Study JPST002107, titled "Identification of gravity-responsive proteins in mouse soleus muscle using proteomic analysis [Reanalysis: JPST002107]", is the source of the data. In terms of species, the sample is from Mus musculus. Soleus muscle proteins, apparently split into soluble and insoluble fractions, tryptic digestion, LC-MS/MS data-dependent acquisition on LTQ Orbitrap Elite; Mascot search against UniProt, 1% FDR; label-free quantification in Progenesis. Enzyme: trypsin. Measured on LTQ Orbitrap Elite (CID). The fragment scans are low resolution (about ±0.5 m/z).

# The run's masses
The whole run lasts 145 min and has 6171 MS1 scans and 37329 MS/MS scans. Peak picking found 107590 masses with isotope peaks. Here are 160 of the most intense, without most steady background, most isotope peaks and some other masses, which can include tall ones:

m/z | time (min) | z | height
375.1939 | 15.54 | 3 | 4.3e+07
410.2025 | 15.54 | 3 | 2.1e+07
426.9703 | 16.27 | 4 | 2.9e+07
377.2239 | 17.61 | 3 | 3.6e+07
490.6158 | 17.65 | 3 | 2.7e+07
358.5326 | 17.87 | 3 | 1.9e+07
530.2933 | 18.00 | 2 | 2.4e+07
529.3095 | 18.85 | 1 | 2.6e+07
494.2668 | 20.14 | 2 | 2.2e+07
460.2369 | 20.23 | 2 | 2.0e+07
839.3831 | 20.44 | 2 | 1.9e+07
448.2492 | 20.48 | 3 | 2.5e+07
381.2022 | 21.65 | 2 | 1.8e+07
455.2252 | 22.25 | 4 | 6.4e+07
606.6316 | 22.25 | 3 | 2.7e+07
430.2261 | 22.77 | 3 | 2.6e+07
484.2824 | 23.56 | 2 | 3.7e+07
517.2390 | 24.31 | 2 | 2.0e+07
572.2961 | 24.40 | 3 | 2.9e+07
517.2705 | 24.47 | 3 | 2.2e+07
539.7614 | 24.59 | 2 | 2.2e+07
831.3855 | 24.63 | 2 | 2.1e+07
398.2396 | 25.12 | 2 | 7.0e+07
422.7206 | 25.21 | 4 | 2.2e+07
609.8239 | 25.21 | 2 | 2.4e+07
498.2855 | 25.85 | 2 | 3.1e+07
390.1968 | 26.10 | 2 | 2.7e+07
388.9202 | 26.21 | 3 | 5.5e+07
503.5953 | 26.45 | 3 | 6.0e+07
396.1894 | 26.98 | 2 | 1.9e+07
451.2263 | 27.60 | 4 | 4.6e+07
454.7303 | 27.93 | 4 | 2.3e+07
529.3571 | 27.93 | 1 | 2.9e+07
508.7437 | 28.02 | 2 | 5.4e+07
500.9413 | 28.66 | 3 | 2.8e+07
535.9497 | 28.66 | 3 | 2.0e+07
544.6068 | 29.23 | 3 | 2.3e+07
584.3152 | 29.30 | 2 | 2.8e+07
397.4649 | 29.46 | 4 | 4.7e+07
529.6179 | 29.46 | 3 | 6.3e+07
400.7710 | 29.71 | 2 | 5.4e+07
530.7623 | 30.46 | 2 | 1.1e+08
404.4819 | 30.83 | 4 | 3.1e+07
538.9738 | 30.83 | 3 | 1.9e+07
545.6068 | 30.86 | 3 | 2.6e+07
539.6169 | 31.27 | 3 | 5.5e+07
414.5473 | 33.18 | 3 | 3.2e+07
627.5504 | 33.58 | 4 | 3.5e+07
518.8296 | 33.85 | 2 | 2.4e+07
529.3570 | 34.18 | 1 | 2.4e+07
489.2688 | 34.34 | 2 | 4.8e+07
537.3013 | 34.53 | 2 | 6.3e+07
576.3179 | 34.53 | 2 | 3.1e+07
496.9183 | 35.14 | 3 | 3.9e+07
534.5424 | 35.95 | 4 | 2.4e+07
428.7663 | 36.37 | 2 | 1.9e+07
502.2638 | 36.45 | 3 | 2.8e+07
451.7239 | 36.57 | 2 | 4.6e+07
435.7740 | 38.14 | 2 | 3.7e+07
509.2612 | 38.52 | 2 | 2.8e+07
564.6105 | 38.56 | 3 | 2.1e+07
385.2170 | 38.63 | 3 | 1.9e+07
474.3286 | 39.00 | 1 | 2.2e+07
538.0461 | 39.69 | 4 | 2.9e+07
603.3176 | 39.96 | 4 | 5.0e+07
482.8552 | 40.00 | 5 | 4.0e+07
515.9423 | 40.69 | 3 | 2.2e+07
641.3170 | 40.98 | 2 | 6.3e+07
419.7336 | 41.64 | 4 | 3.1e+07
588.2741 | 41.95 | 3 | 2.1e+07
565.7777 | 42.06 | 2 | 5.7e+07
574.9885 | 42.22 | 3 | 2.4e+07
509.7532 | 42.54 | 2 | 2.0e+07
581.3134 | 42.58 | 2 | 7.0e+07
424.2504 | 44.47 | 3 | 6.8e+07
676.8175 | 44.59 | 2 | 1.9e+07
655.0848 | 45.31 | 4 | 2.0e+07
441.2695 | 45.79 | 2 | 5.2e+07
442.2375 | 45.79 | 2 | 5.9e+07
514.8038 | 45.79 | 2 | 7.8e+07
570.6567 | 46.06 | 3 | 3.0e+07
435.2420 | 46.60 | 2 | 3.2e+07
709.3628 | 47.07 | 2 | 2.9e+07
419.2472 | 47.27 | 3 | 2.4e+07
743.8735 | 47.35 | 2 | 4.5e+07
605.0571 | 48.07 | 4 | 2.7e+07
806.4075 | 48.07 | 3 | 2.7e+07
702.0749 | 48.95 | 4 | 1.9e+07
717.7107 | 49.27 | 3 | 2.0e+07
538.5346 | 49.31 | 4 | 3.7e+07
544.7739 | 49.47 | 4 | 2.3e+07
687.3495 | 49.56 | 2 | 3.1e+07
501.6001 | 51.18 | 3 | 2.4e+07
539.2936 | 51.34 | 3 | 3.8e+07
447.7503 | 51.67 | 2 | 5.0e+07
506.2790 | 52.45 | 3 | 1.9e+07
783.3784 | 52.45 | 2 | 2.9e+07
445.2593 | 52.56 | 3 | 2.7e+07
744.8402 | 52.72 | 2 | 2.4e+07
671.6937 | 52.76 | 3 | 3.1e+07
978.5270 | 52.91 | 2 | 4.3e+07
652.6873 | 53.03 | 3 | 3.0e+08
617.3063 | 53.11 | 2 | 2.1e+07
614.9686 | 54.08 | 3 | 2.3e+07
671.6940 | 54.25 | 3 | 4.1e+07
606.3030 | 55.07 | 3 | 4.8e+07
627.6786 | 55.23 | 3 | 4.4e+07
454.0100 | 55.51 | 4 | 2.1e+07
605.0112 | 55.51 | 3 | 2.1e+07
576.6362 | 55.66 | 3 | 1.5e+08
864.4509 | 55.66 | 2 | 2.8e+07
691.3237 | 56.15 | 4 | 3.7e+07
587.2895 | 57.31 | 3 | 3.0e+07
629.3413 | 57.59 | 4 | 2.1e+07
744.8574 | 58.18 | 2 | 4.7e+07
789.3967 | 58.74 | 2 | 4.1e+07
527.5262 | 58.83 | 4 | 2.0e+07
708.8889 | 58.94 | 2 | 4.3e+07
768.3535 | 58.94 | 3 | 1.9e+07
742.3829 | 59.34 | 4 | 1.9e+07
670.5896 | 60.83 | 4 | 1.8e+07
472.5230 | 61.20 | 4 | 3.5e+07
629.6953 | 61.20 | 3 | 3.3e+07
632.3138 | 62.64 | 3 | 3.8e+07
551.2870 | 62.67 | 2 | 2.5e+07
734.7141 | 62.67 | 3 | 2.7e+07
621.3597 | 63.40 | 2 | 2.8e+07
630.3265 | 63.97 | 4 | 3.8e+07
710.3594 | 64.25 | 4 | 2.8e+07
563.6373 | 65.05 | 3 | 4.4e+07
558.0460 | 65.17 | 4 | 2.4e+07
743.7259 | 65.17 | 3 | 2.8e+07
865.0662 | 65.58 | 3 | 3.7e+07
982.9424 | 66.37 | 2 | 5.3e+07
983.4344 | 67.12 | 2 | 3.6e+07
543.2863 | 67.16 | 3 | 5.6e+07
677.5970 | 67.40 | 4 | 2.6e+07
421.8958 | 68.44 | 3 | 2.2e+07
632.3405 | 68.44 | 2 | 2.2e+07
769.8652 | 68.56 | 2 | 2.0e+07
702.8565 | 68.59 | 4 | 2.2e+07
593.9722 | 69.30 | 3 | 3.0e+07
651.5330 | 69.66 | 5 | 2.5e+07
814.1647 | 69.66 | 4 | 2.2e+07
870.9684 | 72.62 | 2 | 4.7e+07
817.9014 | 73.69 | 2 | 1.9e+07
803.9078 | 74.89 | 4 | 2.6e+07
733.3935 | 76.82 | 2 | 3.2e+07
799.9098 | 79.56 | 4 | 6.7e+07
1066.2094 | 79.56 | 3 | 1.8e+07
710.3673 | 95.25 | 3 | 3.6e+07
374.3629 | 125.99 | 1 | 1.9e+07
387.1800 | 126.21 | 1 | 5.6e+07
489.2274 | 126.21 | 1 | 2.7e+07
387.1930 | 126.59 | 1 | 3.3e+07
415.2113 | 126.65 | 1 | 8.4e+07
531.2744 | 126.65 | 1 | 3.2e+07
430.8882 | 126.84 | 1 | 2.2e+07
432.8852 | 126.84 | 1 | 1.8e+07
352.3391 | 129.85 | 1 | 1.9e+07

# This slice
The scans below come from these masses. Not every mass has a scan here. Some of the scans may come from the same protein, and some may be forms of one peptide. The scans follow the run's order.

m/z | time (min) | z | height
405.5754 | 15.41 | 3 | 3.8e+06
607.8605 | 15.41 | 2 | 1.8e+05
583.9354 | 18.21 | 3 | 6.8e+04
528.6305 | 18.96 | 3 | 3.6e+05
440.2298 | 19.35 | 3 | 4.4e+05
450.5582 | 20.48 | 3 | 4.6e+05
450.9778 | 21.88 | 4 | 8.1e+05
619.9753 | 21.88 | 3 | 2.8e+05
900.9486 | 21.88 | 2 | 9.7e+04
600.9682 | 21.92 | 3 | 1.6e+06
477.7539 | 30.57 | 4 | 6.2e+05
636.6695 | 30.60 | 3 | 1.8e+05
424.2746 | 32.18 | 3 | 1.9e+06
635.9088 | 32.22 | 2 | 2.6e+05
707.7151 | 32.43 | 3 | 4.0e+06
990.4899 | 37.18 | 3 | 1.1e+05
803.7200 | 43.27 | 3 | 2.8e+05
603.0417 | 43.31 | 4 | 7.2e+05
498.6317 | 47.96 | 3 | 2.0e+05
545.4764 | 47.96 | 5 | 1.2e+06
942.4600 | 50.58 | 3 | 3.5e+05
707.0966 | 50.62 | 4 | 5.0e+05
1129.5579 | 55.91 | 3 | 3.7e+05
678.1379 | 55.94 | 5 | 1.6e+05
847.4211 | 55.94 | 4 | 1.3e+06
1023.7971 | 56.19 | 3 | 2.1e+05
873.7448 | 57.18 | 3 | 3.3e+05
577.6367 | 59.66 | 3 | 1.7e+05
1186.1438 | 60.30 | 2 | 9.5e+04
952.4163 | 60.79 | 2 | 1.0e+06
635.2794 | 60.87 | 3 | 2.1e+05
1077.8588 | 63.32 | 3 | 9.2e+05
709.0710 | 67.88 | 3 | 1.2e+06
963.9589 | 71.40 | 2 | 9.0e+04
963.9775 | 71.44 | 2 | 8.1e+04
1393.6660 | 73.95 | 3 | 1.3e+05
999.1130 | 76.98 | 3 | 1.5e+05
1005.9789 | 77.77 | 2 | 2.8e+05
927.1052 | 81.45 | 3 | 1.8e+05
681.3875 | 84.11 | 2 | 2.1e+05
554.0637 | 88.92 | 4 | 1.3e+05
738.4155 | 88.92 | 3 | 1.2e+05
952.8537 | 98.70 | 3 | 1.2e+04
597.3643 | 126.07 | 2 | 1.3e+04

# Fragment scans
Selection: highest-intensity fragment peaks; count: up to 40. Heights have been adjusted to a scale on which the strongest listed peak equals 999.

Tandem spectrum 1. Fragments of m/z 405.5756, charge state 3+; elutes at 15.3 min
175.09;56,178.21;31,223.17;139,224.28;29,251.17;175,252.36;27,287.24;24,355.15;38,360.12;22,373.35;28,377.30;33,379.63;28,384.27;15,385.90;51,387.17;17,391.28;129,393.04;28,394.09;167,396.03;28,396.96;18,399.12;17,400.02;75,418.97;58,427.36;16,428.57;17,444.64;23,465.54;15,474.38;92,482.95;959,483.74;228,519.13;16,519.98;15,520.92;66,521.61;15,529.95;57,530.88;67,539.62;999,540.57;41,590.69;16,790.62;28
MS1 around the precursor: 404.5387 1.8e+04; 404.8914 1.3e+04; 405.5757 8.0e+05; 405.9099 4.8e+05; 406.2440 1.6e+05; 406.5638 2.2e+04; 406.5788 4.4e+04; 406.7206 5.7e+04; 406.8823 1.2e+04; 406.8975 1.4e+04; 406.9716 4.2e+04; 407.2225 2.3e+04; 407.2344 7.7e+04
Fragment ions: {"y1 +R": 175.09, "y6++": 418.97, "y7++ +K": 482.95, "y8++ +L": 539.62, "b2 +HL": 251.17, "b8++": 520.92, "a2": 223.17}
First choice: HLKQTYIRR
Probability correct: 0.99
Other possibilities: none
Source protein: Myosin-binding protein C, slow-type (Mybpc1, A0A571BEN1)

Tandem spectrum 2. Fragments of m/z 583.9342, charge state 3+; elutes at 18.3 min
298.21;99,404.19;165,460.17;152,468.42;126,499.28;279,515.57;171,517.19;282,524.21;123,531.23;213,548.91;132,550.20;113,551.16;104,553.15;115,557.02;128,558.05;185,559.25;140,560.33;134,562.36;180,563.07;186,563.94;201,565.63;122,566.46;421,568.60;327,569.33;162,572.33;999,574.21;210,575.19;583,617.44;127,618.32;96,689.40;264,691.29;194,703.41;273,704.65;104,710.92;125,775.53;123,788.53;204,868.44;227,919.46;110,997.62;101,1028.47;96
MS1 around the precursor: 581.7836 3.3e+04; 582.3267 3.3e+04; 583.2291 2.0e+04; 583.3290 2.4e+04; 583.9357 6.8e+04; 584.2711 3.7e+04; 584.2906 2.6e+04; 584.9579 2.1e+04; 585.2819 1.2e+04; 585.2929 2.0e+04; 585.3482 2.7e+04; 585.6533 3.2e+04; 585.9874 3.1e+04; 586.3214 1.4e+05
Fragment ions: {"y3 +QEK": 404.19, "y4 +I": 517.19, "y6 +DA": 703.41, "y9++ +N[Deamidated]DQ": 531.23, "y10++ +A": 566.46, "y14++": 788.53, "b7": 689.40, "b9 +N[Deamidated]D": 919.46, "b9++": 460.17, "b10++ +Q": 524.21, "b12++ +DA": 617.44, "y4-H2O": 499.28}
First choice: SSSRAEAN[Deamidated]DQDAIQEK
Probability correct: 0.80
Other possibilities: none
Source protein: Myotilin (Myot, Q9JIF9), if the peptide is right

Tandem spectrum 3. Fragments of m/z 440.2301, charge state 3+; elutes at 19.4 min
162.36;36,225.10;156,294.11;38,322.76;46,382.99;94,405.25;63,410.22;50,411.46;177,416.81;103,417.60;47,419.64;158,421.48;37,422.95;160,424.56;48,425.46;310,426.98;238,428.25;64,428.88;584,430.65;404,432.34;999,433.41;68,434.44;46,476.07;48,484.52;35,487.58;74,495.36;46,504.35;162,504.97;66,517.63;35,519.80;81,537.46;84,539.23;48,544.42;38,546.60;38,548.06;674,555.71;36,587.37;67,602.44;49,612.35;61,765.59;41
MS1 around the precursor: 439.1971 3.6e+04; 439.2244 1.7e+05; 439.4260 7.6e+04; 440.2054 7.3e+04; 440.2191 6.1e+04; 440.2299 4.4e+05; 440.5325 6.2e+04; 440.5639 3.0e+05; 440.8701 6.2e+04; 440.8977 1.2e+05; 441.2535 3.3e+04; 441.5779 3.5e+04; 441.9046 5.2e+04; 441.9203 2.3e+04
Fragment ions: no ion series assigned
First choice: not identified

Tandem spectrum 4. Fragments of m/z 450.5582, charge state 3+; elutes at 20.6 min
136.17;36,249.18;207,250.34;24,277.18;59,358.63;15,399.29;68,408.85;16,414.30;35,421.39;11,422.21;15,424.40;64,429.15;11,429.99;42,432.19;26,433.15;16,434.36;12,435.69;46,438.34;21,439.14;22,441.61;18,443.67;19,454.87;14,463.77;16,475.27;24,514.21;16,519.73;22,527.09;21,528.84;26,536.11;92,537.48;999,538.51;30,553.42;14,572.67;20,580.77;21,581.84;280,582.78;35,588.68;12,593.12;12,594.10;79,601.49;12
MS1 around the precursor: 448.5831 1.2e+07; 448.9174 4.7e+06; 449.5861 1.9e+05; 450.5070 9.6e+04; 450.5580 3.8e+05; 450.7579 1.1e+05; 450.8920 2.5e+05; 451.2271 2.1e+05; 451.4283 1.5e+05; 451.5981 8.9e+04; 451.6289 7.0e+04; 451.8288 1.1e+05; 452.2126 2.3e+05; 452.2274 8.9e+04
Fragment ions: {"y4": 475.27, "y6++ +HK[Carbamidomethyl]": 399.29, "y8++ +FE": 537.48, "y9++ +I": 594.10, "b2 +YI": 277.18, "b3 +F": 424.40, "b6++ +EHK[Carbamidomethyl]": 438.34, "a2": 249.18}
First choice: YIFEHK[Carbamidomethyl]GNER
Probability correct: 0.35
Other possibilities: YIFEH[Carbamidomethyl]KGNER, probability 0.25; YIFEHKGNE[Carbamidomethyl]R, probability 0.10
Positional isomers that this scan does not fully resolve.
Source protein: Myosin-binding protein C, slow-type (Mybpc1, A0A571BEN1), if the peptide is right

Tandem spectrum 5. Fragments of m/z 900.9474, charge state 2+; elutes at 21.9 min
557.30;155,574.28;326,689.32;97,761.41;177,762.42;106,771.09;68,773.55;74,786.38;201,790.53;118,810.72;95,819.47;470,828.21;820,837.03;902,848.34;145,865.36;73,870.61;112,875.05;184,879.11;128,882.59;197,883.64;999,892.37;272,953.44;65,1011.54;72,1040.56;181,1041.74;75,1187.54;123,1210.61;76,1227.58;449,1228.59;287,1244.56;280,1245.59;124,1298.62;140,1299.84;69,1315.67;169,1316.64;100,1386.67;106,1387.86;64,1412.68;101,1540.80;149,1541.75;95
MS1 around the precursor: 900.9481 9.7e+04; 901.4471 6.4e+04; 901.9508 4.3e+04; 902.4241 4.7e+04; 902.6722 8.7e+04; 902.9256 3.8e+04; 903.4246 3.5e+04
Fragment ions: {"y5": 574.28, "y6 +D": 689.32, "y7 +T": 790.53, "y8 +Y": 953.44, "y9 +S": 1040.56, "y10 +F": 1187.54, "y11 +G": 1244.56, "y12 +A": 1315.67, "y13 +A": 1386.67, "y15++ +GQ": 786.38, "y16++ +T": 837.03, "b6": 557.30, "b8 +GF": 761.41, "b9 +S": 848.34, "b10 +Y": 1011.54, "b12 +TD": 1227.58, "b13 +A": 1298.62, "b14 +N": 1412.68, "b15 +K": 1540.80, "b15++": 771.09, "y7-NH3": 773.55, "b12-NH3": 1210.61, "b16++ or y16-H2O++": 828.21, "b8 iso1": 762.42, "y9 iso1": 1041.74, "b12 iso1": 1228.59, "y11 iso1": 1245.59, "y12 iso1": 1316.64, "y13 iso1": 1387.86, "b15 iso1": 1541.75}
First choice: KTGQAAGFSYTDANKNK
Probability correct: 0.99
Other possibilities: none
Source protein: Cytochrome c, somatic (Cycs, P62897)

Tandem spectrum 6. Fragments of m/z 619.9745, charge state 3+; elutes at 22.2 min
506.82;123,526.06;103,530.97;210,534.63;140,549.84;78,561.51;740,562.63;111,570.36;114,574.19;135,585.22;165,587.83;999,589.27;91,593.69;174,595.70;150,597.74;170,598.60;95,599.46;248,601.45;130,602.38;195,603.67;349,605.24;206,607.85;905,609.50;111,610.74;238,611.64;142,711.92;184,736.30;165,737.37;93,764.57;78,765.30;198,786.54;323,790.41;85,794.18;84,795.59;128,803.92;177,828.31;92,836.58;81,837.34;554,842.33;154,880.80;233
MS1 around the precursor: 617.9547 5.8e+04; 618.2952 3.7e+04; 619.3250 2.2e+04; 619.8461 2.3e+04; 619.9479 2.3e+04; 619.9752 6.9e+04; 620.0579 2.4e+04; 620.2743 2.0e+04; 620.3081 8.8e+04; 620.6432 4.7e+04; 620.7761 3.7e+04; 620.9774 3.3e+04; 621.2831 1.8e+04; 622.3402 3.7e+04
Fragment ions: {"y5": 574.19, "y7 +TD": 790.41, "y15++": 786.54, "y16++ +T": 837.34}
First choice: K[Carbamidomethyl]TGQAAGFSYTDANKNK
Probability correct: 0.25
Other possibilities: [Carbamidomethyl]-KTGQAAGFSYTDANKNK, probability 0.10
Positional isomers that this scan does not fully resolve.
Source protein: Cytochrome c, somatic (Cycs, P62897), if the peptide is right

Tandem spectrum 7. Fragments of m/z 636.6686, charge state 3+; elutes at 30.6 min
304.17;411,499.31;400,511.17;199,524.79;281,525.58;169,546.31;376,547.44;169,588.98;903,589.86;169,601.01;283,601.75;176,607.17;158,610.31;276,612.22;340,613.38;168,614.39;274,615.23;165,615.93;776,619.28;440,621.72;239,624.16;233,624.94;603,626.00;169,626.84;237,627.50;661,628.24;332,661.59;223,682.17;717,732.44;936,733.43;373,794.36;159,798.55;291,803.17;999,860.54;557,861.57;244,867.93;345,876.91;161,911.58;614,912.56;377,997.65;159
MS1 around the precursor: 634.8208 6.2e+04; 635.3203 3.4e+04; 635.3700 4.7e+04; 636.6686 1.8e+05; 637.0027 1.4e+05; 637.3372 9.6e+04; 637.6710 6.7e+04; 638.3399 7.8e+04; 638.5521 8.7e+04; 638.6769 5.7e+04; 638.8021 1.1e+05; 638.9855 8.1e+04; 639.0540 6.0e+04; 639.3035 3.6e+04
Fragment ions: {"y2 +ER": 304.17, "y4 +IE": 546.31, "y6 +AD": 732.44, "y7 +K": 860.54, "y8 +H": 997.65, "y8++": 499.31, "y11++ +AAL": 626.84, "y15++": 876.91, "b7": 798.55, "b8 +L": 911.58, "b9++ +H": 524.79, "b10++ +K": 588.98, "b12++ +AD": 682.17, "b14++ +IE": 803.17, "y4 iso1": 547.44, "y6 iso1": 733.43, "y7 iso1": 861.57, "b8 iso1": 912.56}
First choice: RLEEQAALHKADIEER
Probability correct: 0.99
Other possibilities: none
Source protein: Plectin (Plec, Q9QXS1)

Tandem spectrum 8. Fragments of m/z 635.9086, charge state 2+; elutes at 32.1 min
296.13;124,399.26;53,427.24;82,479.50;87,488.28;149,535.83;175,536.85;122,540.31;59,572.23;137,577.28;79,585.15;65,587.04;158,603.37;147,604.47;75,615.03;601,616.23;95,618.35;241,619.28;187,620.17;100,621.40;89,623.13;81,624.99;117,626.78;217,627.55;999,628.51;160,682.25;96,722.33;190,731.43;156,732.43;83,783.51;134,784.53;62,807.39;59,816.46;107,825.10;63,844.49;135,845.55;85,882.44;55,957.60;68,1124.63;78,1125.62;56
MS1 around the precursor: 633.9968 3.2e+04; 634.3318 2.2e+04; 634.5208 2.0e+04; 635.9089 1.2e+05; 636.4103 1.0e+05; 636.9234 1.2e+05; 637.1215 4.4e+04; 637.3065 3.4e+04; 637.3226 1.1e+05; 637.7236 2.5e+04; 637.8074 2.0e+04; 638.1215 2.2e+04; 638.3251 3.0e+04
Fragment ions: {"y4": 488.28, "y5 +D": 603.37, "y6 +K": 731.43, "y7 +I": 844.49, "y8 +L": 957.60, "y8++": 479.50, "y9++ +L": 535.83, "b4": 427.24, "b5 +I": 540.31, "b7 +KD": 783.51, "b8 +V": 882.44, "b10 +NK": 1124.63, "y10-H2O++": 577.28, "b3-H2O": 296.13, "a4": 399.26, "parent-H2O++": 626.78, "y5 iso1": 604.47, "y6 iso1": 732.43, "b7 iso1": 784.53, "y7 iso1": 845.55, "b10 iso1": 1125.62}
First choice: VTLLIKDVNKK
Probability correct: 0.99
Other possibilities: none
Source protein: Myotilin (Myot, Q9JIF9)

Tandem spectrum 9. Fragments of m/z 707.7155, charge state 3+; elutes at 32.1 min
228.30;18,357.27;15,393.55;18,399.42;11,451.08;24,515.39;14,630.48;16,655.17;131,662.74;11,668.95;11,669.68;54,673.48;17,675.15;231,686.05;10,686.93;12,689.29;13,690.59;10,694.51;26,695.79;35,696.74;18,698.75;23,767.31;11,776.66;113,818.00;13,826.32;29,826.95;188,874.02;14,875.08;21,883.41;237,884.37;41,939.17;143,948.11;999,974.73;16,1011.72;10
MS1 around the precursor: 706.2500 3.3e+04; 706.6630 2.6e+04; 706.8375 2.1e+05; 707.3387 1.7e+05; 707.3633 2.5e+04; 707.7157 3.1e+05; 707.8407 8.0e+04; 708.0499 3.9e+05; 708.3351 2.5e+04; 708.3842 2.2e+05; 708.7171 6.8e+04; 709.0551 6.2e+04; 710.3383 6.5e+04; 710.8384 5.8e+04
Fragment ions: no ion series assigned
First choice: not identified

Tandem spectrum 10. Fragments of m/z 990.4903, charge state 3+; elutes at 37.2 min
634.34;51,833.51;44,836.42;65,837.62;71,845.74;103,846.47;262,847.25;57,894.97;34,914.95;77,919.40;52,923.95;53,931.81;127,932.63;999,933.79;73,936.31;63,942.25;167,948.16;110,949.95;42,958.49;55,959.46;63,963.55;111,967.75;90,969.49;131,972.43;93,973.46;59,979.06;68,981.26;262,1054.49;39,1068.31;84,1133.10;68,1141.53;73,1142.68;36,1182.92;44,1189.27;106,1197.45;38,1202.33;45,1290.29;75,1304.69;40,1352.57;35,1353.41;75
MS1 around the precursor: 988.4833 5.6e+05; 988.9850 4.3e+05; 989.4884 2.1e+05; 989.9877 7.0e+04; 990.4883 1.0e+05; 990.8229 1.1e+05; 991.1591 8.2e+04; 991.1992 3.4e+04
Fragment ions: {"y7": 634.34, "y9 +TT": 836.42, "y11 +AM[Oxidation]": 1054.49, "y12 +S": 1141.53, "y13 +Y": 1304.69, "y22++": 1068.31, "y24++ +IE": 1189.27, "y27++ +TLI": 1352.57, "y28+++ +H": 948.16, "b9": 963.55, "b16++": 833.51, "b17++ +Y": 914.95, "b18++ +S": 958.49, "y12 iso1": 1142.68}
First choice: KHTLIIEGATKADSAEYSAM[Oxidation]TTGGQSSAK
Probability correct: 0.90
Other possibilities: none
Source protein: Myosin-binding protein C, slow-type (Mybpc1, A0A571BEN1)

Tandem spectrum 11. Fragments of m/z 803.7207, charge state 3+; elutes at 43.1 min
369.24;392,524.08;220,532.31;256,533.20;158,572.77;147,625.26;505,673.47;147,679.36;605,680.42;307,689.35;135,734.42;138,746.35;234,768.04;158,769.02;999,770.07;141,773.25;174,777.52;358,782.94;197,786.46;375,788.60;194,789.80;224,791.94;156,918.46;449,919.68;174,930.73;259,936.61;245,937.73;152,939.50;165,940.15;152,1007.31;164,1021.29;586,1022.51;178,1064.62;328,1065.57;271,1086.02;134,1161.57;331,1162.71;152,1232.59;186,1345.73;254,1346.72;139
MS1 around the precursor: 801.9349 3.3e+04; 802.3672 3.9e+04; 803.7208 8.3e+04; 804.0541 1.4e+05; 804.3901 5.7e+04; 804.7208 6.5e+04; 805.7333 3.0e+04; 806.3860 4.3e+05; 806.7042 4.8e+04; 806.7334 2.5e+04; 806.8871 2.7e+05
Fragment ions: {"y3 +PPR": 369.24, "y4 +Y": 532.31, "y5 +F": 679.36, "y7 +EK": 936.61, "y8 +Q": 1064.62, "y10++ +AI": 625.26, "b7": 689.35, "b9 +ND": 918.46, "b10++ +Q": 524.08, "b12 +DA": 1232.59, "b17++": 939.50, "b18++ +Y": 1021.29, "b17-H2O++": 930.73, "b13++ or y11-H2O++": 673.47, "b11 or y20++": 1161.57, "b13 or y11-H2O": 1345.73, "y5 iso1": 680.42, "y7 iso1": 937.73, "y8 iso1": 1065.57}
First choice: SSSRAEANDQDAIQEKFYPPR
Probability correct: 0.99
Other possibilities: none
Source protein: Myotilin (Myot, Q9JIF9)

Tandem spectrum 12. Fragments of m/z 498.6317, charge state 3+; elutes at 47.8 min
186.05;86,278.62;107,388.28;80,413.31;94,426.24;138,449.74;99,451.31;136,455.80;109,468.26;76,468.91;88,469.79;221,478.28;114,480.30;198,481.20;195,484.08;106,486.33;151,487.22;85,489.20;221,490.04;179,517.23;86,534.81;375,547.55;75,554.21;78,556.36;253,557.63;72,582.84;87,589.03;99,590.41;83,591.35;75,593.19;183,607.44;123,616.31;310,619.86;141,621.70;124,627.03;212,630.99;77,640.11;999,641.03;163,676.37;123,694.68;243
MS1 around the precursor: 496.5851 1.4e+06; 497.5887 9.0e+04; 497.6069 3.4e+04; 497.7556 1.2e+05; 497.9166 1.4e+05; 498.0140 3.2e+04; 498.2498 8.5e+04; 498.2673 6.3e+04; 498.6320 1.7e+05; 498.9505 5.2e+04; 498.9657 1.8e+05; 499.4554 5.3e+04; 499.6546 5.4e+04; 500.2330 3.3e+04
Fragment ions: {"y4": 388.28, "y6 +PA": 556.36, "y10++": 486.33, "y11++ +P": 534.81, "y13++ +GL": 619.86, "y14++ +L": 676.37, "b5": 426.24, "b9++": 413.31, "b10++ +L": 469.79, "b12++ +PA": 554.21, "b14-H2O++ or b14-NH3++": 616.31}
First choice: AALGLPSSKLPAAAAR
Probability correct: 0.99
Other possibilities: none
Source protein: Obscurin (Obscn, A2AAJ9)

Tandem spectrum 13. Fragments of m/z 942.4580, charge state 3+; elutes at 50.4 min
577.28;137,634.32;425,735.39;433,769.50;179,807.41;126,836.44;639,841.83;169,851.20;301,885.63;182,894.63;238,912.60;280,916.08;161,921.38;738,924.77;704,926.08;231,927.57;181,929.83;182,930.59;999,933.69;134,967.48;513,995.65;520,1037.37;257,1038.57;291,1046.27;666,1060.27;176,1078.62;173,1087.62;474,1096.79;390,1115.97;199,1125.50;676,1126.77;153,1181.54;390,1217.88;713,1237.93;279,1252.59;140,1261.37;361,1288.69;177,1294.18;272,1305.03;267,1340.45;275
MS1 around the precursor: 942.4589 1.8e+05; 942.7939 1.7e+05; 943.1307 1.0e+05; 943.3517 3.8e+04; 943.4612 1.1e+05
Fragment ions: {"y6": 577.28, "y7 +G": 634.32, "y8 +T": 735.39, "y9 +T": 836.44, "y10 +M": 967.48, "y11 +A": 1038.57, "y12 +S": 1125.50, "y13 +Y": 1288.69, "y22++": 1060.27, "y24++ +IE": 1181.54, "y25++ +I": 1237.93, "y26++ +L": 1294.18, "b16++": 851.20, "b17++ +S": 894.63, "b18++ +A": 929.83, "b19++ +M": 995.65, "b20++ +T": 1046.27, "b21++ +T": 1096.79, "b24++ +GGQ": 1217.88, "b25++ +S": 1261.37, "b26++ +S": 1305.03, "b27++ +A": 1340.45, "b17-H2O++": 885.63, "b21-H2O++": 1087.62, "b15++ or b23+++": 769.50, "b25-NH3++ or b25-H2O++": 1252.59}
First choice: HTLIIEGATKADSAEYSAMTTGGQSSAK
Probability correct: 0.99
Other possibilities: none
Source protein: Myosin-binding protein C, slow-type (Mybpc1, A0A571BEN1)

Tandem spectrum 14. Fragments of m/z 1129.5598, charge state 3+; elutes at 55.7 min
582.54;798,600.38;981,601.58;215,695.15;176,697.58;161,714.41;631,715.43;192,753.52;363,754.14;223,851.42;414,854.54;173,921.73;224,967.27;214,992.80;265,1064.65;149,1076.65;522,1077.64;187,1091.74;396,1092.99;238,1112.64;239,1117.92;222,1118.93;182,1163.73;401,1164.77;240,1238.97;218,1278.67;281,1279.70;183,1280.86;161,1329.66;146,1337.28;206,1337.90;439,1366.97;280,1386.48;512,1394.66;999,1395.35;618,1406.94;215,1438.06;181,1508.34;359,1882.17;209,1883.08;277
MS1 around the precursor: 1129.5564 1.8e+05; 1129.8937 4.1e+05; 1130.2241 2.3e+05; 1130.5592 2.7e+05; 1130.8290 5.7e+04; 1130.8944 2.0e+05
Fragment ions: {"y5": 600.38, "y6 +N": 714.41, "y7 +H": 851.42, "y9 +PQ": 1076.65, "y10 +S": 1163.73, "y10++": 582.54, "y11 +D": 1278.67, "y12 +Q": 1406.94, "y13++ +V": 753.52, "y15++ +SD": 854.54, "b9": 921.73, "b10 +A": 992.80, "b11 +V": 1091.74, "b12 +F": 1238.97, "b13 +Q": 1366.97, "b14 +A": 1438.06, "b18": 1882.17, "b21++ +VQD": 1112.64, "b25++": 1337.28, "b26++ +N": 1394.66, "y6-NH3": 697.58, "y6 iso1": 715.43, "y9 iso1": 1077.64, "y10 iso1": 1164.77, "y11 iso1": 1279.70, "b18 iso1": 1883.08}
First choice: RLLGPQNAAAVFQAQNSDVQDSPQHNPEQAR
Probability correct: 0.99
Other possibilities: none
Source protein: Myotilin (Myot, Q9JIF9)

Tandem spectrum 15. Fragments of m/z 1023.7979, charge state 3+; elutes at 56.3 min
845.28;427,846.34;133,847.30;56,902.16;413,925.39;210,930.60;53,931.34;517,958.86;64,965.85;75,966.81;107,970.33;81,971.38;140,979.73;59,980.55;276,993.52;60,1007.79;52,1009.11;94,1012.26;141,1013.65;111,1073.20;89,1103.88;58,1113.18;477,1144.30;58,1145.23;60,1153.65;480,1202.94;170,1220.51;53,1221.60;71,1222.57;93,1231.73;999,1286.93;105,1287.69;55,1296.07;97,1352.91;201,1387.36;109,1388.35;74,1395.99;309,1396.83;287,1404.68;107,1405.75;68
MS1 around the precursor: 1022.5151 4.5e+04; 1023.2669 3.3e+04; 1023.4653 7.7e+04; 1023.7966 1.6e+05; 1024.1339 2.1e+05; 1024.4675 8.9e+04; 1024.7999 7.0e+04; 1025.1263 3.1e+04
Fragment ions: no ion series assigned
First choice: no confident match

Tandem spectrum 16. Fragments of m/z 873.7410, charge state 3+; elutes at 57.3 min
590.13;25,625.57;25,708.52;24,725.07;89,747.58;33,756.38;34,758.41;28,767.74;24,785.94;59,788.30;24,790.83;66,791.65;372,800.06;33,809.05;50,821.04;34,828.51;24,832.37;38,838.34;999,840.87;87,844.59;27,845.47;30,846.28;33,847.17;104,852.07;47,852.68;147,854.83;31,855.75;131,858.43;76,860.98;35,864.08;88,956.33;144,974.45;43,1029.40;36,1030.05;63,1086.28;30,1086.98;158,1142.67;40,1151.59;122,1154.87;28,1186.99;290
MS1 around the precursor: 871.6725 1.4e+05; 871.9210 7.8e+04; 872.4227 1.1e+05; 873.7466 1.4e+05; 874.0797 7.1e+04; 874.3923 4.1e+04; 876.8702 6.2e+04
Fragment ions: {"y8": 845.47, "y12++": 625.57, "y14++ +ED": 747.58, "y15++ +S": 790.83, "y16++ +L": 847.17, "y18++ +C[Carbamidomethyl]G": 956.33, "y19++ +M[Oxidation]": 1029.40, "y20+++ +N[Deamidated]": 725.07, "y21++ +E": 1151.59, "y22++ +A": 1186.99, "y23+++ +F": 840.87, "y16-H2O++": 838.34}
First choice: VFAEN[Deamidated]M[Oxidation]C[Carbamidomethyl]GLSEDATMTKESAVIAK
Probability correct: 0.65
Other possibilities: none
Source protein: Myosin-binding protein C, slow-type (Mybpc1, A0A571BEN1), if the peptide is right

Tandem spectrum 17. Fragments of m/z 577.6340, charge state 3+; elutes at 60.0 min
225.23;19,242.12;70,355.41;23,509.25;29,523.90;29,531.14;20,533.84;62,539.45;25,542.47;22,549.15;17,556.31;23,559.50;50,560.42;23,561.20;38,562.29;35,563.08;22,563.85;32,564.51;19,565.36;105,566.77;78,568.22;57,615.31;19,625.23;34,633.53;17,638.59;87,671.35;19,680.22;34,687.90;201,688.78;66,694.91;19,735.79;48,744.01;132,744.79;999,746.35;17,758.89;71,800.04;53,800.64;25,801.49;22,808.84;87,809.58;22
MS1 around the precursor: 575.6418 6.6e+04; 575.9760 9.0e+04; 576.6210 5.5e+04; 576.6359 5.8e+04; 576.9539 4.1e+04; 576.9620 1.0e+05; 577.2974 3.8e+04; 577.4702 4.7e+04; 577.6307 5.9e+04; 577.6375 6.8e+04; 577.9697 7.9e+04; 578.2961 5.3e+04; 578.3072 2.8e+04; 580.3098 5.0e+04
Fragment ions: no ion series assigned
First choice: unidentified

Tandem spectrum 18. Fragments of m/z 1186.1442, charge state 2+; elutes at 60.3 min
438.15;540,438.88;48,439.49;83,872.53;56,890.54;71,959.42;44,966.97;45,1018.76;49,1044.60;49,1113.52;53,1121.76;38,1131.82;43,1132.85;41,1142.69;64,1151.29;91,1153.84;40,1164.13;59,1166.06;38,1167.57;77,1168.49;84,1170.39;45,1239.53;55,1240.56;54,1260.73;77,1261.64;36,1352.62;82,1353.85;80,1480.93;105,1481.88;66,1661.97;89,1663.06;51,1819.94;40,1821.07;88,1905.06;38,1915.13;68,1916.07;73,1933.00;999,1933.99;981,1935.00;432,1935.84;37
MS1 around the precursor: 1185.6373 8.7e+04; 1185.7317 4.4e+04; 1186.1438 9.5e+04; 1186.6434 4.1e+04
Fragment ions: {"y4": 438.15, "y11": 1239.53, "y12 +L": 1352.62, "y13 +K": 1480.93, "y20++": 1121.76, "b8": 890.54, "b9 +K": 1018.76, "b10 +L": 1131.82, "b11 +E": 1260.73, "b14 +C[Carbamidomethyl]QI": 1661.97, "b16 +SA": 1819.94, "b17 +I": 1933.00, "b8-H2O": 872.53, "b10-H2O": 1113.52, "b17-H2O": 1915.13, "a17": 1905.06, "y11 iso1": 1240.56, "b11 iso1": 1261.64, "y13 iso1": 1481.88, "b17 iso1": 1933.99}
First choice: KVFEGETVKLEC[Carbamidomethyl]QISAIPPPK with an M+1 precursor
Probability correct: 0.90
Other possibilities: none
Source protein: Myotilin (Myot, Q9JIF9)

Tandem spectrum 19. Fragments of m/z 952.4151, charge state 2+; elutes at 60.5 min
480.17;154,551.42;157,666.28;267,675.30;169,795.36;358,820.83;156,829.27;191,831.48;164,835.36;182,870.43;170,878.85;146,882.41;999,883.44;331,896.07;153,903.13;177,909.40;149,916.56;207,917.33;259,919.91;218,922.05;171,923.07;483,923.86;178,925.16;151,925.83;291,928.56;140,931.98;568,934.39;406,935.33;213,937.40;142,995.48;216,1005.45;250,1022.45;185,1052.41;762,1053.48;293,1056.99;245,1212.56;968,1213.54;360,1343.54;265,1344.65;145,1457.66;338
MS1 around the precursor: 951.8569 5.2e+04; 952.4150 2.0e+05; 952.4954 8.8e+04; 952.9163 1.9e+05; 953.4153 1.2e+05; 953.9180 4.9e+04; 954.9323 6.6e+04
Fragment ions: {"y4": 480.17, "y5 +A": 551.42, "y6 +D": 666.28, "y7 +E": 795.36, "y8 +S": 882.41, "y9 +L": 995.48, "y10 +G": 1052.41, "y11 +C[Carbamidomethyl]": 1212.56, "y12 +M": 1343.54, "y13 +N": 1457.66, "y15++ +AE": 829.27, "y16++ +F": 903.13, "b8": 909.40, "b9 +L": 1022.45, "b6-NH3": 675.30, "b7-NH3": 835.36, "b9-NH3": 1005.45, "y8 iso1": 883.44, "y10 iso1": 1053.48, "y11 iso1": 1213.54, "y12 iso1": 1344.65}
First choice: VFAENMC[Carbamidomethyl]GLSEDATMTK
Probability correct: 0.99
Other possibilities: none
Source protein: Myosin-binding protein C, slow-type (Mybpc1, A0A571BEN1)

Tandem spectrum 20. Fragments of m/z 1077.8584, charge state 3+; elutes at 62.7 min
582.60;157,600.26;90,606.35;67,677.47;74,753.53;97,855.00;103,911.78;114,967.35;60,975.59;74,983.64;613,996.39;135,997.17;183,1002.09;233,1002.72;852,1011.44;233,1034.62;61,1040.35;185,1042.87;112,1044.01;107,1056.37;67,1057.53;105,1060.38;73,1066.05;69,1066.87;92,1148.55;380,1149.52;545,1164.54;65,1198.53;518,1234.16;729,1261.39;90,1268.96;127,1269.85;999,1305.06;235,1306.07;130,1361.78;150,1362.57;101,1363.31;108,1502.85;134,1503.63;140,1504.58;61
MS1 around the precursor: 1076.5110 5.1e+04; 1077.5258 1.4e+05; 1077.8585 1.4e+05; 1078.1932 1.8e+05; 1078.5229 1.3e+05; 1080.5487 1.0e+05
Fragment ions: {"y5": 600.26, "y10": 1164.54, "y15++": 855.00, "y16++ +N": 911.78, "y18++ +AQ": 1011.44, "y21++ +VFQ": 1198.53, "y22++ +A": 1234.16, "y23++ +A": 1269.85, "y24++ +A": 1305.06, "y27+++ +PQN": 983.64, "y28++ +G": 1503.63, "y28+++": 1002.72, "y29+++ +L": 1040.35, "y9-NH3": 1060.38, "b6-NH3": 606.35, "b7-NH3": 677.47, "b15-H2O++": 753.53}
First choice: LLGPQNAAAVFQAQNSDVQDSPQHN[Deamidated]PEQAR
Probability correct: 0.50
Other possibilities: LLGPQNAAAVFQAQNSDVQDSPQ[Deamidated]HNPEQAR, probability 0.20; LLGPQNAAAVFQAQNSDVQDSPQHNPEQ[Deamidated]AR, probability 0.05; LLGPQNAAAVFQAQNSDVQDSPQHNPEQAR with an M+1 precursor, probability 0.05
Source protein: Myotilin (Myot, Q9JIF9), if the peptide is right

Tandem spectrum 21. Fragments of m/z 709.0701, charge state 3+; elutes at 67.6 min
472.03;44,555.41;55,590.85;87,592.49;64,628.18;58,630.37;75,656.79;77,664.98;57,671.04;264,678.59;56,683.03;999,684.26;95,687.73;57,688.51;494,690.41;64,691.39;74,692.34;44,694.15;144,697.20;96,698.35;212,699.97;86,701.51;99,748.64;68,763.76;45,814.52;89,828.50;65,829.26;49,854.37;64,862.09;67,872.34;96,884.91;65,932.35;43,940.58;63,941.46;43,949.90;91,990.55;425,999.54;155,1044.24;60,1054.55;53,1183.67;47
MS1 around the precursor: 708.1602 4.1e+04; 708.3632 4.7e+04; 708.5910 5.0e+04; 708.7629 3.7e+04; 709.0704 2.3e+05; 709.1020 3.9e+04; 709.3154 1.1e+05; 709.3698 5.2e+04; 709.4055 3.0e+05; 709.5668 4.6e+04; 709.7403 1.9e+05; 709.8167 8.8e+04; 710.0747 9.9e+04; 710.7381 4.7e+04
Fragment ions: {"y5": 630.37, "y6 +A": 701.51, "y9 +AVQ": 999.54, "y11 +AL": 1183.67, "y11++": 592.49, "y13++ +NT": 699.97, "b14++": 748.64}
First choice: [Carbamidomethyl]-TRLGNQNTALAVQAVRTVR
Probability correct: 0.35
Other possibilities: none
Source protein: Arf-GAP with GTPase, ANK repeat and PH domain-containing protein 3 (Agap3, Q8VHH5), if the peptide is right

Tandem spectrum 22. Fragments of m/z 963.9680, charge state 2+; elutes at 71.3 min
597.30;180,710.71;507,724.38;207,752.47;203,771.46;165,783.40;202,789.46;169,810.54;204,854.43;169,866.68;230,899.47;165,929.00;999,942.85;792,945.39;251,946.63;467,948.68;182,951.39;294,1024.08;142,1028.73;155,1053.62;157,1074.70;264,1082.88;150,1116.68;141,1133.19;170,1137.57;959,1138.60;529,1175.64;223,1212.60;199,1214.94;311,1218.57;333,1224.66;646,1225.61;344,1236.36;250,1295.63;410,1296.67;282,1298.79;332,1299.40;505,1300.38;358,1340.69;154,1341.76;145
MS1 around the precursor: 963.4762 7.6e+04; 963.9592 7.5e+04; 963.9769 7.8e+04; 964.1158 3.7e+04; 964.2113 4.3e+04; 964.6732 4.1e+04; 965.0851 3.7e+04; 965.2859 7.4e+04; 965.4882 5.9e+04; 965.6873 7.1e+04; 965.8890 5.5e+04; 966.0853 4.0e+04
Fragment ions: {"y4": 597.30, "y6 +GE": 783.40, "y7 +A": 854.43, "y10 +PAD": 1137.57, "y11 +S": 1224.66, "y12 +A": 1295.63, "b7": 789.46, "y8-H2O": 951.39, "b7-H2O": 771.46, "y10 iso1": 1138.60, "y11 iso1": 1225.61, "y12 iso1": 1296.67}
First choice: LYILQASPADAGEYVC[Carbamidomethyl]R with an M+1 precursor
Probability correct: 0.60
Other possibilities: LYILQ[Deamidated]ASPADAGEYVC[Carbamidomethyl]R, probability 0.25
Deamidation and a 13C precursor both add about 1 Da.
Source protein: Basement membrane-specific heparan sulfate proteoglycan core protein (Hspg2, E9PZ16)

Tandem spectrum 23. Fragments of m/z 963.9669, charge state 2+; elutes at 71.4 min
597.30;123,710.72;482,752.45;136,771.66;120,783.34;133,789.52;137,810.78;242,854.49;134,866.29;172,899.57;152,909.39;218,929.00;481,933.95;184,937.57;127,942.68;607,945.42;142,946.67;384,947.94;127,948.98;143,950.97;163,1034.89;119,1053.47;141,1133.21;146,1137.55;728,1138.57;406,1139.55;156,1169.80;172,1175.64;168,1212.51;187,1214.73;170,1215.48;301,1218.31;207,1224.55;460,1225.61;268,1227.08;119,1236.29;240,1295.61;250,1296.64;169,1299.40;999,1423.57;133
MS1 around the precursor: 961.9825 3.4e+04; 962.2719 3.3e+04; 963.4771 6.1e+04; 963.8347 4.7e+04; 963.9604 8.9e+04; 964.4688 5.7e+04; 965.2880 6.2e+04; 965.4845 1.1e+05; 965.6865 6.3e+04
Fragment ions: no ion series assigned
First choice: not identified

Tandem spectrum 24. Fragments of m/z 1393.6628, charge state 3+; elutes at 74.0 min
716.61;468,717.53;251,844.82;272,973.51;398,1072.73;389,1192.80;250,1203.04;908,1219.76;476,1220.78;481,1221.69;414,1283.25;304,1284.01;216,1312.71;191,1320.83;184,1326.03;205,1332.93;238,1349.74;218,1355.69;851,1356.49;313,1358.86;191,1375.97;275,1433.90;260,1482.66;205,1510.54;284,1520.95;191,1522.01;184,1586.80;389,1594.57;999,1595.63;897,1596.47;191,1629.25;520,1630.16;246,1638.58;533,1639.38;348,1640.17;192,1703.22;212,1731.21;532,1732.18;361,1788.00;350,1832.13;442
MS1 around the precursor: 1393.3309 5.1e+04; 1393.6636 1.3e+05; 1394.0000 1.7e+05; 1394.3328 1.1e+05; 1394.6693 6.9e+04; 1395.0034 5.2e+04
Fragment ions: {"y7": 716.61, "y8 +K": 844.82, "y9 +E": 973.51, "y10 +V": 1072.73, "y11 +F": 1219.76, "y12 +L": 1332.93, "y13 +T": 1433.90, "y14 +S": 1520.95, "y22++": 1203.04, "y27++": 1482.66, "y31++": 1638.58, "y32++ +E": 1703.22, "y33++ +G": 1731.21, "y34++ +L": 1788.00, "y38+++": 1355.69, "b36+++": 1283.25, "y38-H2O+++ or y38-NH3+++": 1349.74, "y7 iso1": 717.53, "y14 iso1": 1522.01}
First choice: DSEWSLGESPAGGEEQDKQN[Deamidated]ANSQLSTLFVEKPQTGSVK
Probability correct: 0.30
Other possibilities: DSEWSLGESPAGGEEQDKQNAN[Deamidated]SQLSTLFVEKPQTGSVK, probability 0.25; DSEWSLGESPAGGEEQDKQ[Deamidated]NANSQLSTLFVEKPQTGSVK, probability 0.10; DSEWSLGESPAGGEEQDKQNANSQ[Deamidated]LSTLFVEKPQTGSVK, probability 0.10
Positional isomers that this scan does not fully resolve.
Source protein: a variant or close relative of Myosin-binding protein C, slow-type (Mybpc1, A0A571BEN1), if the peptide is right

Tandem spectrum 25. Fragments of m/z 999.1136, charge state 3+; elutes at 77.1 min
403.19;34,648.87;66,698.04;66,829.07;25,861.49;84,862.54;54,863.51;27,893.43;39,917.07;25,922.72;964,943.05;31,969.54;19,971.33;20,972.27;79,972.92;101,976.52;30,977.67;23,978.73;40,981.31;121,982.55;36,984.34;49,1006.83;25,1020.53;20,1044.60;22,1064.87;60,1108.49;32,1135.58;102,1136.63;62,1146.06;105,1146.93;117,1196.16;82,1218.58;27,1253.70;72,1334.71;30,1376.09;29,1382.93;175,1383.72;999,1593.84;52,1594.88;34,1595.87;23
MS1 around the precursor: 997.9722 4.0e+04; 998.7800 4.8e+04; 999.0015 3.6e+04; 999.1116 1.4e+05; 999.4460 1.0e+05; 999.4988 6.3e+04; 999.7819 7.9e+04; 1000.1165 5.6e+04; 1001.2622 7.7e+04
Fragment ions: {"y12++": 698.04, "y14++ +FD": 829.07, "y15++ +E": 893.43, "y16++ +V": 943.05, "y17++ +Q": 1006.83, "y18++ +D": 1064.87, "y19++ +Y": 1146.06, "y22++ +YDV": 1334.71, "y23++ +P": 1382.93, "y23+++": 922.72}
First choice: TQPYDVYDQVEFDVPIGSRGDC[Carbamidomethyl]YDR with an M+1 precursor
Probability correct: 0.85
Other possibilities: none
Source protein: NADH dehydrogenase [ubiquinone] iron-sulfur protein 2, mitochondrial (Ndufs2, Q91WD5)

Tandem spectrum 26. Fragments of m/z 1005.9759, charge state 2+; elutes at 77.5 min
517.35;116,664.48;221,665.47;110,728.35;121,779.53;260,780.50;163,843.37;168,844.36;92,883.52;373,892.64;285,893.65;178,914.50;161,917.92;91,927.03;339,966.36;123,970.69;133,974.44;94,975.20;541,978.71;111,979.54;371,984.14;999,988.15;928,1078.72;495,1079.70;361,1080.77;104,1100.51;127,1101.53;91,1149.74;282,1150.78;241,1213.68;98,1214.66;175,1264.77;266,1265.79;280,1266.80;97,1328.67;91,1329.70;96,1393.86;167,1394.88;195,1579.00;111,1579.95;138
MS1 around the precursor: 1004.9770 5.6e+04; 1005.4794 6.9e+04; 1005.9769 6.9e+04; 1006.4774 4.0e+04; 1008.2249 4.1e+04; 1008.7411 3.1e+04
Fragment ions: {"y13": 1265.79, "y16 +EKG": 1579.95, "y13 iso1": 1266.80}
First choice: DGEAGEKGDEGIPGEPGLPGK with an M+2 precursor
Probability correct: 0.20
Other possibilities: M[Oxidation]AASGDPGSAESYRSPLAAR with an M+1 precursor, probability 0.15
More than one peptide fits the precursor and some of the fragments.
Source protein: Collagen alpha-1(VII) chain (Col7a1, Q63870), if the peptide is right

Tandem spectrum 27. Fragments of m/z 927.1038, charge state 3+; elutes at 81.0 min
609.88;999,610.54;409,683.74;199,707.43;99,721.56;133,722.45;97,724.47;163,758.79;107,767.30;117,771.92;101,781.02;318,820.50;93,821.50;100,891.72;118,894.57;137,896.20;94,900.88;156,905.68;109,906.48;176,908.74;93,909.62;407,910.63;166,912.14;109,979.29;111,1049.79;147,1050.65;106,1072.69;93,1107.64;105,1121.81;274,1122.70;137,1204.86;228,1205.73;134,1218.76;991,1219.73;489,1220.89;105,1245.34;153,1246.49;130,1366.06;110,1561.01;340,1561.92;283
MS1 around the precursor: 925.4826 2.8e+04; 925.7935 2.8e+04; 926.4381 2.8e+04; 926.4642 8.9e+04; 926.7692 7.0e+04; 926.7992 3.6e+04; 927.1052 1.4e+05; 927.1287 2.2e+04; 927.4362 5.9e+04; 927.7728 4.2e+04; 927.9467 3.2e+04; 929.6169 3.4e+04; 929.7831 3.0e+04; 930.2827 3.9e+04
Fragment ions: {"y8": 909.62, "y10 +PD": 1121.81, "y11 +P": 1218.76, "y11++": 609.88, "y12++ +F": 683.74, "b12++": 707.43, "b13 +F": 1561.01, "b13++": 781.02, "y8-H2O": 891.72, "b9-NH3": 1107.64, "b14-H2O++": 820.50, "y8 iso1": 910.63, "y10 iso1": 1122.70, "y11 iso1": 1219.73, "b13 iso1": 1561.92}
First choice: FSKEEIDQM[Oxidation]FAAFPPDVTGNLDYK with an M+1 precursor
Probability correct: 0.55
Other possibilities: FSKEEIDQM[Oxidation]FAAFPPDVTGN[Deamidated]LDYK, probability 0.05
Source protein: Myosin regulatory light chain 2, ventricular/cardiac muscle isoform (Myl2, P51667), if the peptide is right

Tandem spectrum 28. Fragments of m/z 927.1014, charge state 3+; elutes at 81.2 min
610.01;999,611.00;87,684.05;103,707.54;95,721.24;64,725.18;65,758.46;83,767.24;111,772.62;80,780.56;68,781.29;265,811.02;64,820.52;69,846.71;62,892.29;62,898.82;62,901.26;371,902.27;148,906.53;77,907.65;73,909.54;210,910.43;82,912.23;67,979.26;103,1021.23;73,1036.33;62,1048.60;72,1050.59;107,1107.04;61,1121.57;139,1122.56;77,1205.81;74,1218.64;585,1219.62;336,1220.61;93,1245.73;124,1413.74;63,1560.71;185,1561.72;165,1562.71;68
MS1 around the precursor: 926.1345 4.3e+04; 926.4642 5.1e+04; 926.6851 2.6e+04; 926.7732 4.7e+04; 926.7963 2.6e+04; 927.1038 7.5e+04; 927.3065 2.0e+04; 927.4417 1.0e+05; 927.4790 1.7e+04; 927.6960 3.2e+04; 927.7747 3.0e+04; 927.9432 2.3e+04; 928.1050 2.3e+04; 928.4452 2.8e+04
Fragment ions: {"y12++": 684.05, "b12": 1413.74, "b12++": 707.54, "b13 +F": 1560.71, "b13++": 781.29, "b20++": 1121.57, "b13 iso1": 1561.72}
First choice: FSKEEIDQM[Oxidation]FAAFPPDVTGN[Deamidated]LDYK
Probability correct: 0.45
Other possibilities: FSKEEIDQ[Deamidated]M[Oxidation]FAAFPPDVTGNLDYK, probability 0.15; FSKEEIDQM[Oxidation]FAAFPPDVTGNLDYK with an M+1 precursor, probability 0.10
Source protein: Myosin regulatory light chain 2, ventricular/cardiac muscle isoform (Myl2, P51667), if the peptide is right

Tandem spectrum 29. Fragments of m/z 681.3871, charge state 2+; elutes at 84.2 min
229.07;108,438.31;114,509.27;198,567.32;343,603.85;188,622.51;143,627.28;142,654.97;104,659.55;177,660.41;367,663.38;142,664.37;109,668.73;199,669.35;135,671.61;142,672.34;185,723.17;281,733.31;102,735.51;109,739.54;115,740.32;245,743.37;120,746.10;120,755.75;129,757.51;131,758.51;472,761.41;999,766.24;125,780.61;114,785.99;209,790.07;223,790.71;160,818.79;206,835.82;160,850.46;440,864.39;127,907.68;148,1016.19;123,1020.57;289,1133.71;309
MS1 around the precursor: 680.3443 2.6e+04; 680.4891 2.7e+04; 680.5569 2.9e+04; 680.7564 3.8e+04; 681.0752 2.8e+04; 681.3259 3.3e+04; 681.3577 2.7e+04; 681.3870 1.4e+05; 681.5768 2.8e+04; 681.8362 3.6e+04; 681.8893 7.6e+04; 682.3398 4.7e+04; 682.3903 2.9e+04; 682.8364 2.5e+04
Fragment ions: {"y4": 438.31, "y5 +A": 509.27, "y6 +L": 622.51, "y7 +L": 735.51, "y8 +D": 850.46, "y10 +GI": 1020.57, "y11 +L": 1133.71, "y11++": 567.32, "b2 +VE": 229.07, "b6": 627.28, "b7 +L": 740.32, "parent-H2O++": 672.34}
First choice: VELGIDLLAYGAK
Probability correct: 0.99
Other possibilities: none
Source protein: Myozenin-1 (Myoz1, Q9JK37)

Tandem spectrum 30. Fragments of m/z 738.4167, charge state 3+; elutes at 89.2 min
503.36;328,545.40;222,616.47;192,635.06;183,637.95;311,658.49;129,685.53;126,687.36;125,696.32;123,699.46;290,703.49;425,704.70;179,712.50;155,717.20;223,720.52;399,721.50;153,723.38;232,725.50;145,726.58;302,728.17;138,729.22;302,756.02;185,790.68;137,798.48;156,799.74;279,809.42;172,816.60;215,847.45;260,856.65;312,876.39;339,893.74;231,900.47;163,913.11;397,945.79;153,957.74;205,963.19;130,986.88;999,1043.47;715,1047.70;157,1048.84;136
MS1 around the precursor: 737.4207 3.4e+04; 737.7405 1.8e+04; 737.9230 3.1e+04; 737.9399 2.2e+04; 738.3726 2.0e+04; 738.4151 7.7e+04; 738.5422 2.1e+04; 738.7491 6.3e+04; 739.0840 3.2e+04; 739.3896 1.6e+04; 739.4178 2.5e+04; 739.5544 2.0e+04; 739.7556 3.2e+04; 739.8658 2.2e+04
Fragment ions: {"y4": 503.36, "y5 +L": 616.47, "y6 +S": 703.49, "y7 +L": 816.60, "y8 +E": 945.79, "y15++": 893.74, "y17++ +SV": 986.88, "y18++ +I": 1043.47, "b11++": 635.06, "b12++ +E": 699.46, "b13++ +L": 756.02, "b14++ +S": 799.74, "b17++ +LLT": 963.19, "y6-H2O": 685.53, "y7-H2O": 798.48, "b14-H2O++": 790.68}
First choice: KISVPRDVMLEELSLLTNR
Probability correct: 0.99
Other possibilities: none
Source protein: Myozenin-1 (Myoz1, Q9JK37)

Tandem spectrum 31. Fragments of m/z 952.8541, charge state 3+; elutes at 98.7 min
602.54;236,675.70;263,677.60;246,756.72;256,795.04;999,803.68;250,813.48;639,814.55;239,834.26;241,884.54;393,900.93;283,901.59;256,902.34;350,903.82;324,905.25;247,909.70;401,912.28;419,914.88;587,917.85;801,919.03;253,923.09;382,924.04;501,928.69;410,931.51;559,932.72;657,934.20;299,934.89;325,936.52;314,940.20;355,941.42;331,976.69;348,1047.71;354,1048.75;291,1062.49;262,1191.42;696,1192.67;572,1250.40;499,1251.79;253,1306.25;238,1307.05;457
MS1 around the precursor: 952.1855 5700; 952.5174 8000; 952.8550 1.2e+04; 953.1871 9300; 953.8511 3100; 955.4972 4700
Fragment ions: {"y7": 756.72, "y8 +G": 813.48, "y9 +Y": 976.69, "y10 +A": 1047.71, "y17++": 900.93, "y22++": 1191.42, "y26+++": 928.69, "b13++": 677.60, "b18++": 940.20, "b25++": 1306.25, "b26+++ +P": 903.82, "y8 iso1": 814.55, "y10 iso1": 1048.75}
First choice: AMGVDPQQKVELGIDLLAYGAKAELPK with an M+2 precursor
Probability correct: 0.90
Other possibilities: none
Source protein: Myozenin-1 (Myoz1, Q9JK37)

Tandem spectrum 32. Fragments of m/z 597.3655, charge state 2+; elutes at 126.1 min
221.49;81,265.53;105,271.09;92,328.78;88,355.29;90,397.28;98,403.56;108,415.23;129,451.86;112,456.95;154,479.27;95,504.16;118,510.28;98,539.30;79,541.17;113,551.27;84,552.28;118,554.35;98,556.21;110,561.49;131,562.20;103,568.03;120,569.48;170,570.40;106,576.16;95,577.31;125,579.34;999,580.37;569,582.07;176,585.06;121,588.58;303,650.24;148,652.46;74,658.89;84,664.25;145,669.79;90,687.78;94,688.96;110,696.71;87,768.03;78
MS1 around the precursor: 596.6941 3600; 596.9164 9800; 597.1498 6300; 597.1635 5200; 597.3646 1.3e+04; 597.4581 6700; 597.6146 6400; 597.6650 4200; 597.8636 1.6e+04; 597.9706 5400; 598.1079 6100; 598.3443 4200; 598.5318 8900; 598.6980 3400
Fragment ions: no ion series assigned
First choice: none found

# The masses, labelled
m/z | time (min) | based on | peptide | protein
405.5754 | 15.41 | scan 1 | HLKQTYIRR | Mybpc1
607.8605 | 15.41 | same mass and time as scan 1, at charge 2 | HLKQTYIRR | Mybpc1
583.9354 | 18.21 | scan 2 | SSSRAEAN[Deamidated]DQDAIQEK (uncertain) | Myot, if the peptide is right
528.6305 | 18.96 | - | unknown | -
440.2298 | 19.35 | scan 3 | unknown | -
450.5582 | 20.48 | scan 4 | YIFEHK[Carbamidomethyl]GNER (only a guess) | Mybpc1, if the peptide is right
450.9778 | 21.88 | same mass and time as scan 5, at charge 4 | KTGQAAGFSYTDANKNK | Cycs
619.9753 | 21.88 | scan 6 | K[Carbamidomethyl]TGQAAGFSYTDANKNK (only a guess) | Cycs, if the peptide is right
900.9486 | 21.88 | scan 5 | KTGQAAGFSYTDANKNK | Cycs
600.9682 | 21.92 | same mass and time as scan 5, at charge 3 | KTGQAAGFSYTDANKNK | Cycs
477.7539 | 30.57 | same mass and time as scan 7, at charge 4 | RLEEQAALHKADIEER | Plec
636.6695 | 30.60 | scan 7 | RLEEQAALHKADIEER | Plec
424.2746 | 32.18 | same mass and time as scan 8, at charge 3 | VTLLIKDVNKK | Myot
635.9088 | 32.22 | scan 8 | VTLLIKDVNKK | Myot
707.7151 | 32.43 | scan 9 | unknown | -
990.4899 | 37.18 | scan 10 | KHTLIIEGATKADSAEYSAM[Oxidation]TTGGQSSAK | Mybpc1
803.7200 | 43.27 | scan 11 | SSSRAEANDQDAIQEKFYPPR | Myot
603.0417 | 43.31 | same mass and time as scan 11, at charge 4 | SSSRAEANDQDAIQEKFYPPR | Myot
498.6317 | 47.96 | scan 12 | AALGLPSSKLPAAAAR | Obscn
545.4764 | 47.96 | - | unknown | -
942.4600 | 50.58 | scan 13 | HTLIIEGATKADSAEYSAMTTGGQSSAK | Mybpc1
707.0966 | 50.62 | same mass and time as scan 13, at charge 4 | HTLIIEGATKADSAEYSAMTTGGQSSAK | Mybpc1
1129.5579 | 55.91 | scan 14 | RLLGPQNAAAVFQAQNSDVQDSPQHNPEQAR | Myot
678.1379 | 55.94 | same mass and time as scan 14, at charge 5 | RLLGPQNAAAVFQAQNSDVQDSPQHNPEQAR | Myot
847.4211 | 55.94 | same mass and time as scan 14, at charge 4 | RLLGPQNAAAVFQAQNSDVQDSPQHNPEQAR | Myot
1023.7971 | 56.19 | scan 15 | unknown | -
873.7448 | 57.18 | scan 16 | VFAEN[Deamidated]M[Oxidation]C[Carbamidomethyl]GLSEDATMTKESAVIAK (uncertain) | Mybpc1, if the peptide is right
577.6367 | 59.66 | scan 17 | unknown | -
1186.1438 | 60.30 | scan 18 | KVFEGETVKLEC[Carbamidomethyl]QISAIPPPK with an M+1 precursor | Myot
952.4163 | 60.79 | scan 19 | VFAENMC[Carbamidomethyl]GLSEDATMTK | Mybpc1
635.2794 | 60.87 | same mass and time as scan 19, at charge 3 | VFAENMC[Carbamidomethyl]GLSEDATMTK | Mybpc1
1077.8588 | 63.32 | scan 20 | LLGPQNAAAVFQAQNSDVQDSPQHN[Deamidated]PEQAR (only a guess) | Myot, if the peptide is right
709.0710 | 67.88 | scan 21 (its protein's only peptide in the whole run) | [Carbamidomethyl]-TRLGNQNTALAVQAVRTVR (only a guess) | Agap3, if the peptide is right (rests on one peptide)
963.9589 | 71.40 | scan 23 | unknown | -
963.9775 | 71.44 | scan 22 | LYILQASPADAGEYVC[Carbamidomethyl]R with an M+1 precursor (uncertain) | Hspg2
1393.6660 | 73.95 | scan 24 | DSEWSLGESPAGGEEQDKQN[Deamidated]ANSQLSTLFVEKPQTGSVK (only a guess) | a variant or close relative of Mybpc1, if the peptide is right
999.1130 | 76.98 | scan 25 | TQPYDVYDQVEFDVPIGSRGDC[Carbamidomethyl]YDR with an M+1 precursor | Ndufs2
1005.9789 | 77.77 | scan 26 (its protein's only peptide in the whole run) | DGEAGEKGDEGIPGEPGLPGK with an M+2 precursor (only a guess) | Col7a1, if the peptide is right (rests on one peptide)
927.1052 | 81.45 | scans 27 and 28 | FSKEEIDQM[Oxidation]FAAFPPDVTGNLDYK with an M+1 precursor (uncertain) | Myl2, if the peptide is right
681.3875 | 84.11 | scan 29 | VELGIDLLAYGAK | Myoz1
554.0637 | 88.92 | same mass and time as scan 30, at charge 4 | KISVPRDVMLEELSLLTNR | Myoz1
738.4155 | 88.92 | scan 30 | KISVPRDVMLEELSLLTNR | Myoz1
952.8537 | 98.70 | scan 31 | AMGVDPQQKVELGIDLLAYGAKAELPK with an M+2 precursor | Myoz1
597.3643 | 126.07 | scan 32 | unknown | -

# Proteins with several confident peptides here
- Scans 1, 10, 13 and 19: 4 peptides of Myosin-binding protein C, slow-type (Mybpc1, A0A571BEN1). These scans cover residues 384-412, 813-821 and 974-990 of its 1139 residues. Scans 4, 16 and 24 may belong here too.
- Scans 8, 11, 14 and 18: 4 peptides of Myotilin (Myot, Q9JIF9). These scans cover residues 187-217, 229-249, 357-377 and 404-414 of its 496 residues. Scans 2 and 20 may belong here too.
- Scans 29, 30 and 31: 3 peptides of Myozenin-1 (Myoz1, Q9JK37). These scans cover residues 37-55 and 188-214 of its 296 residues.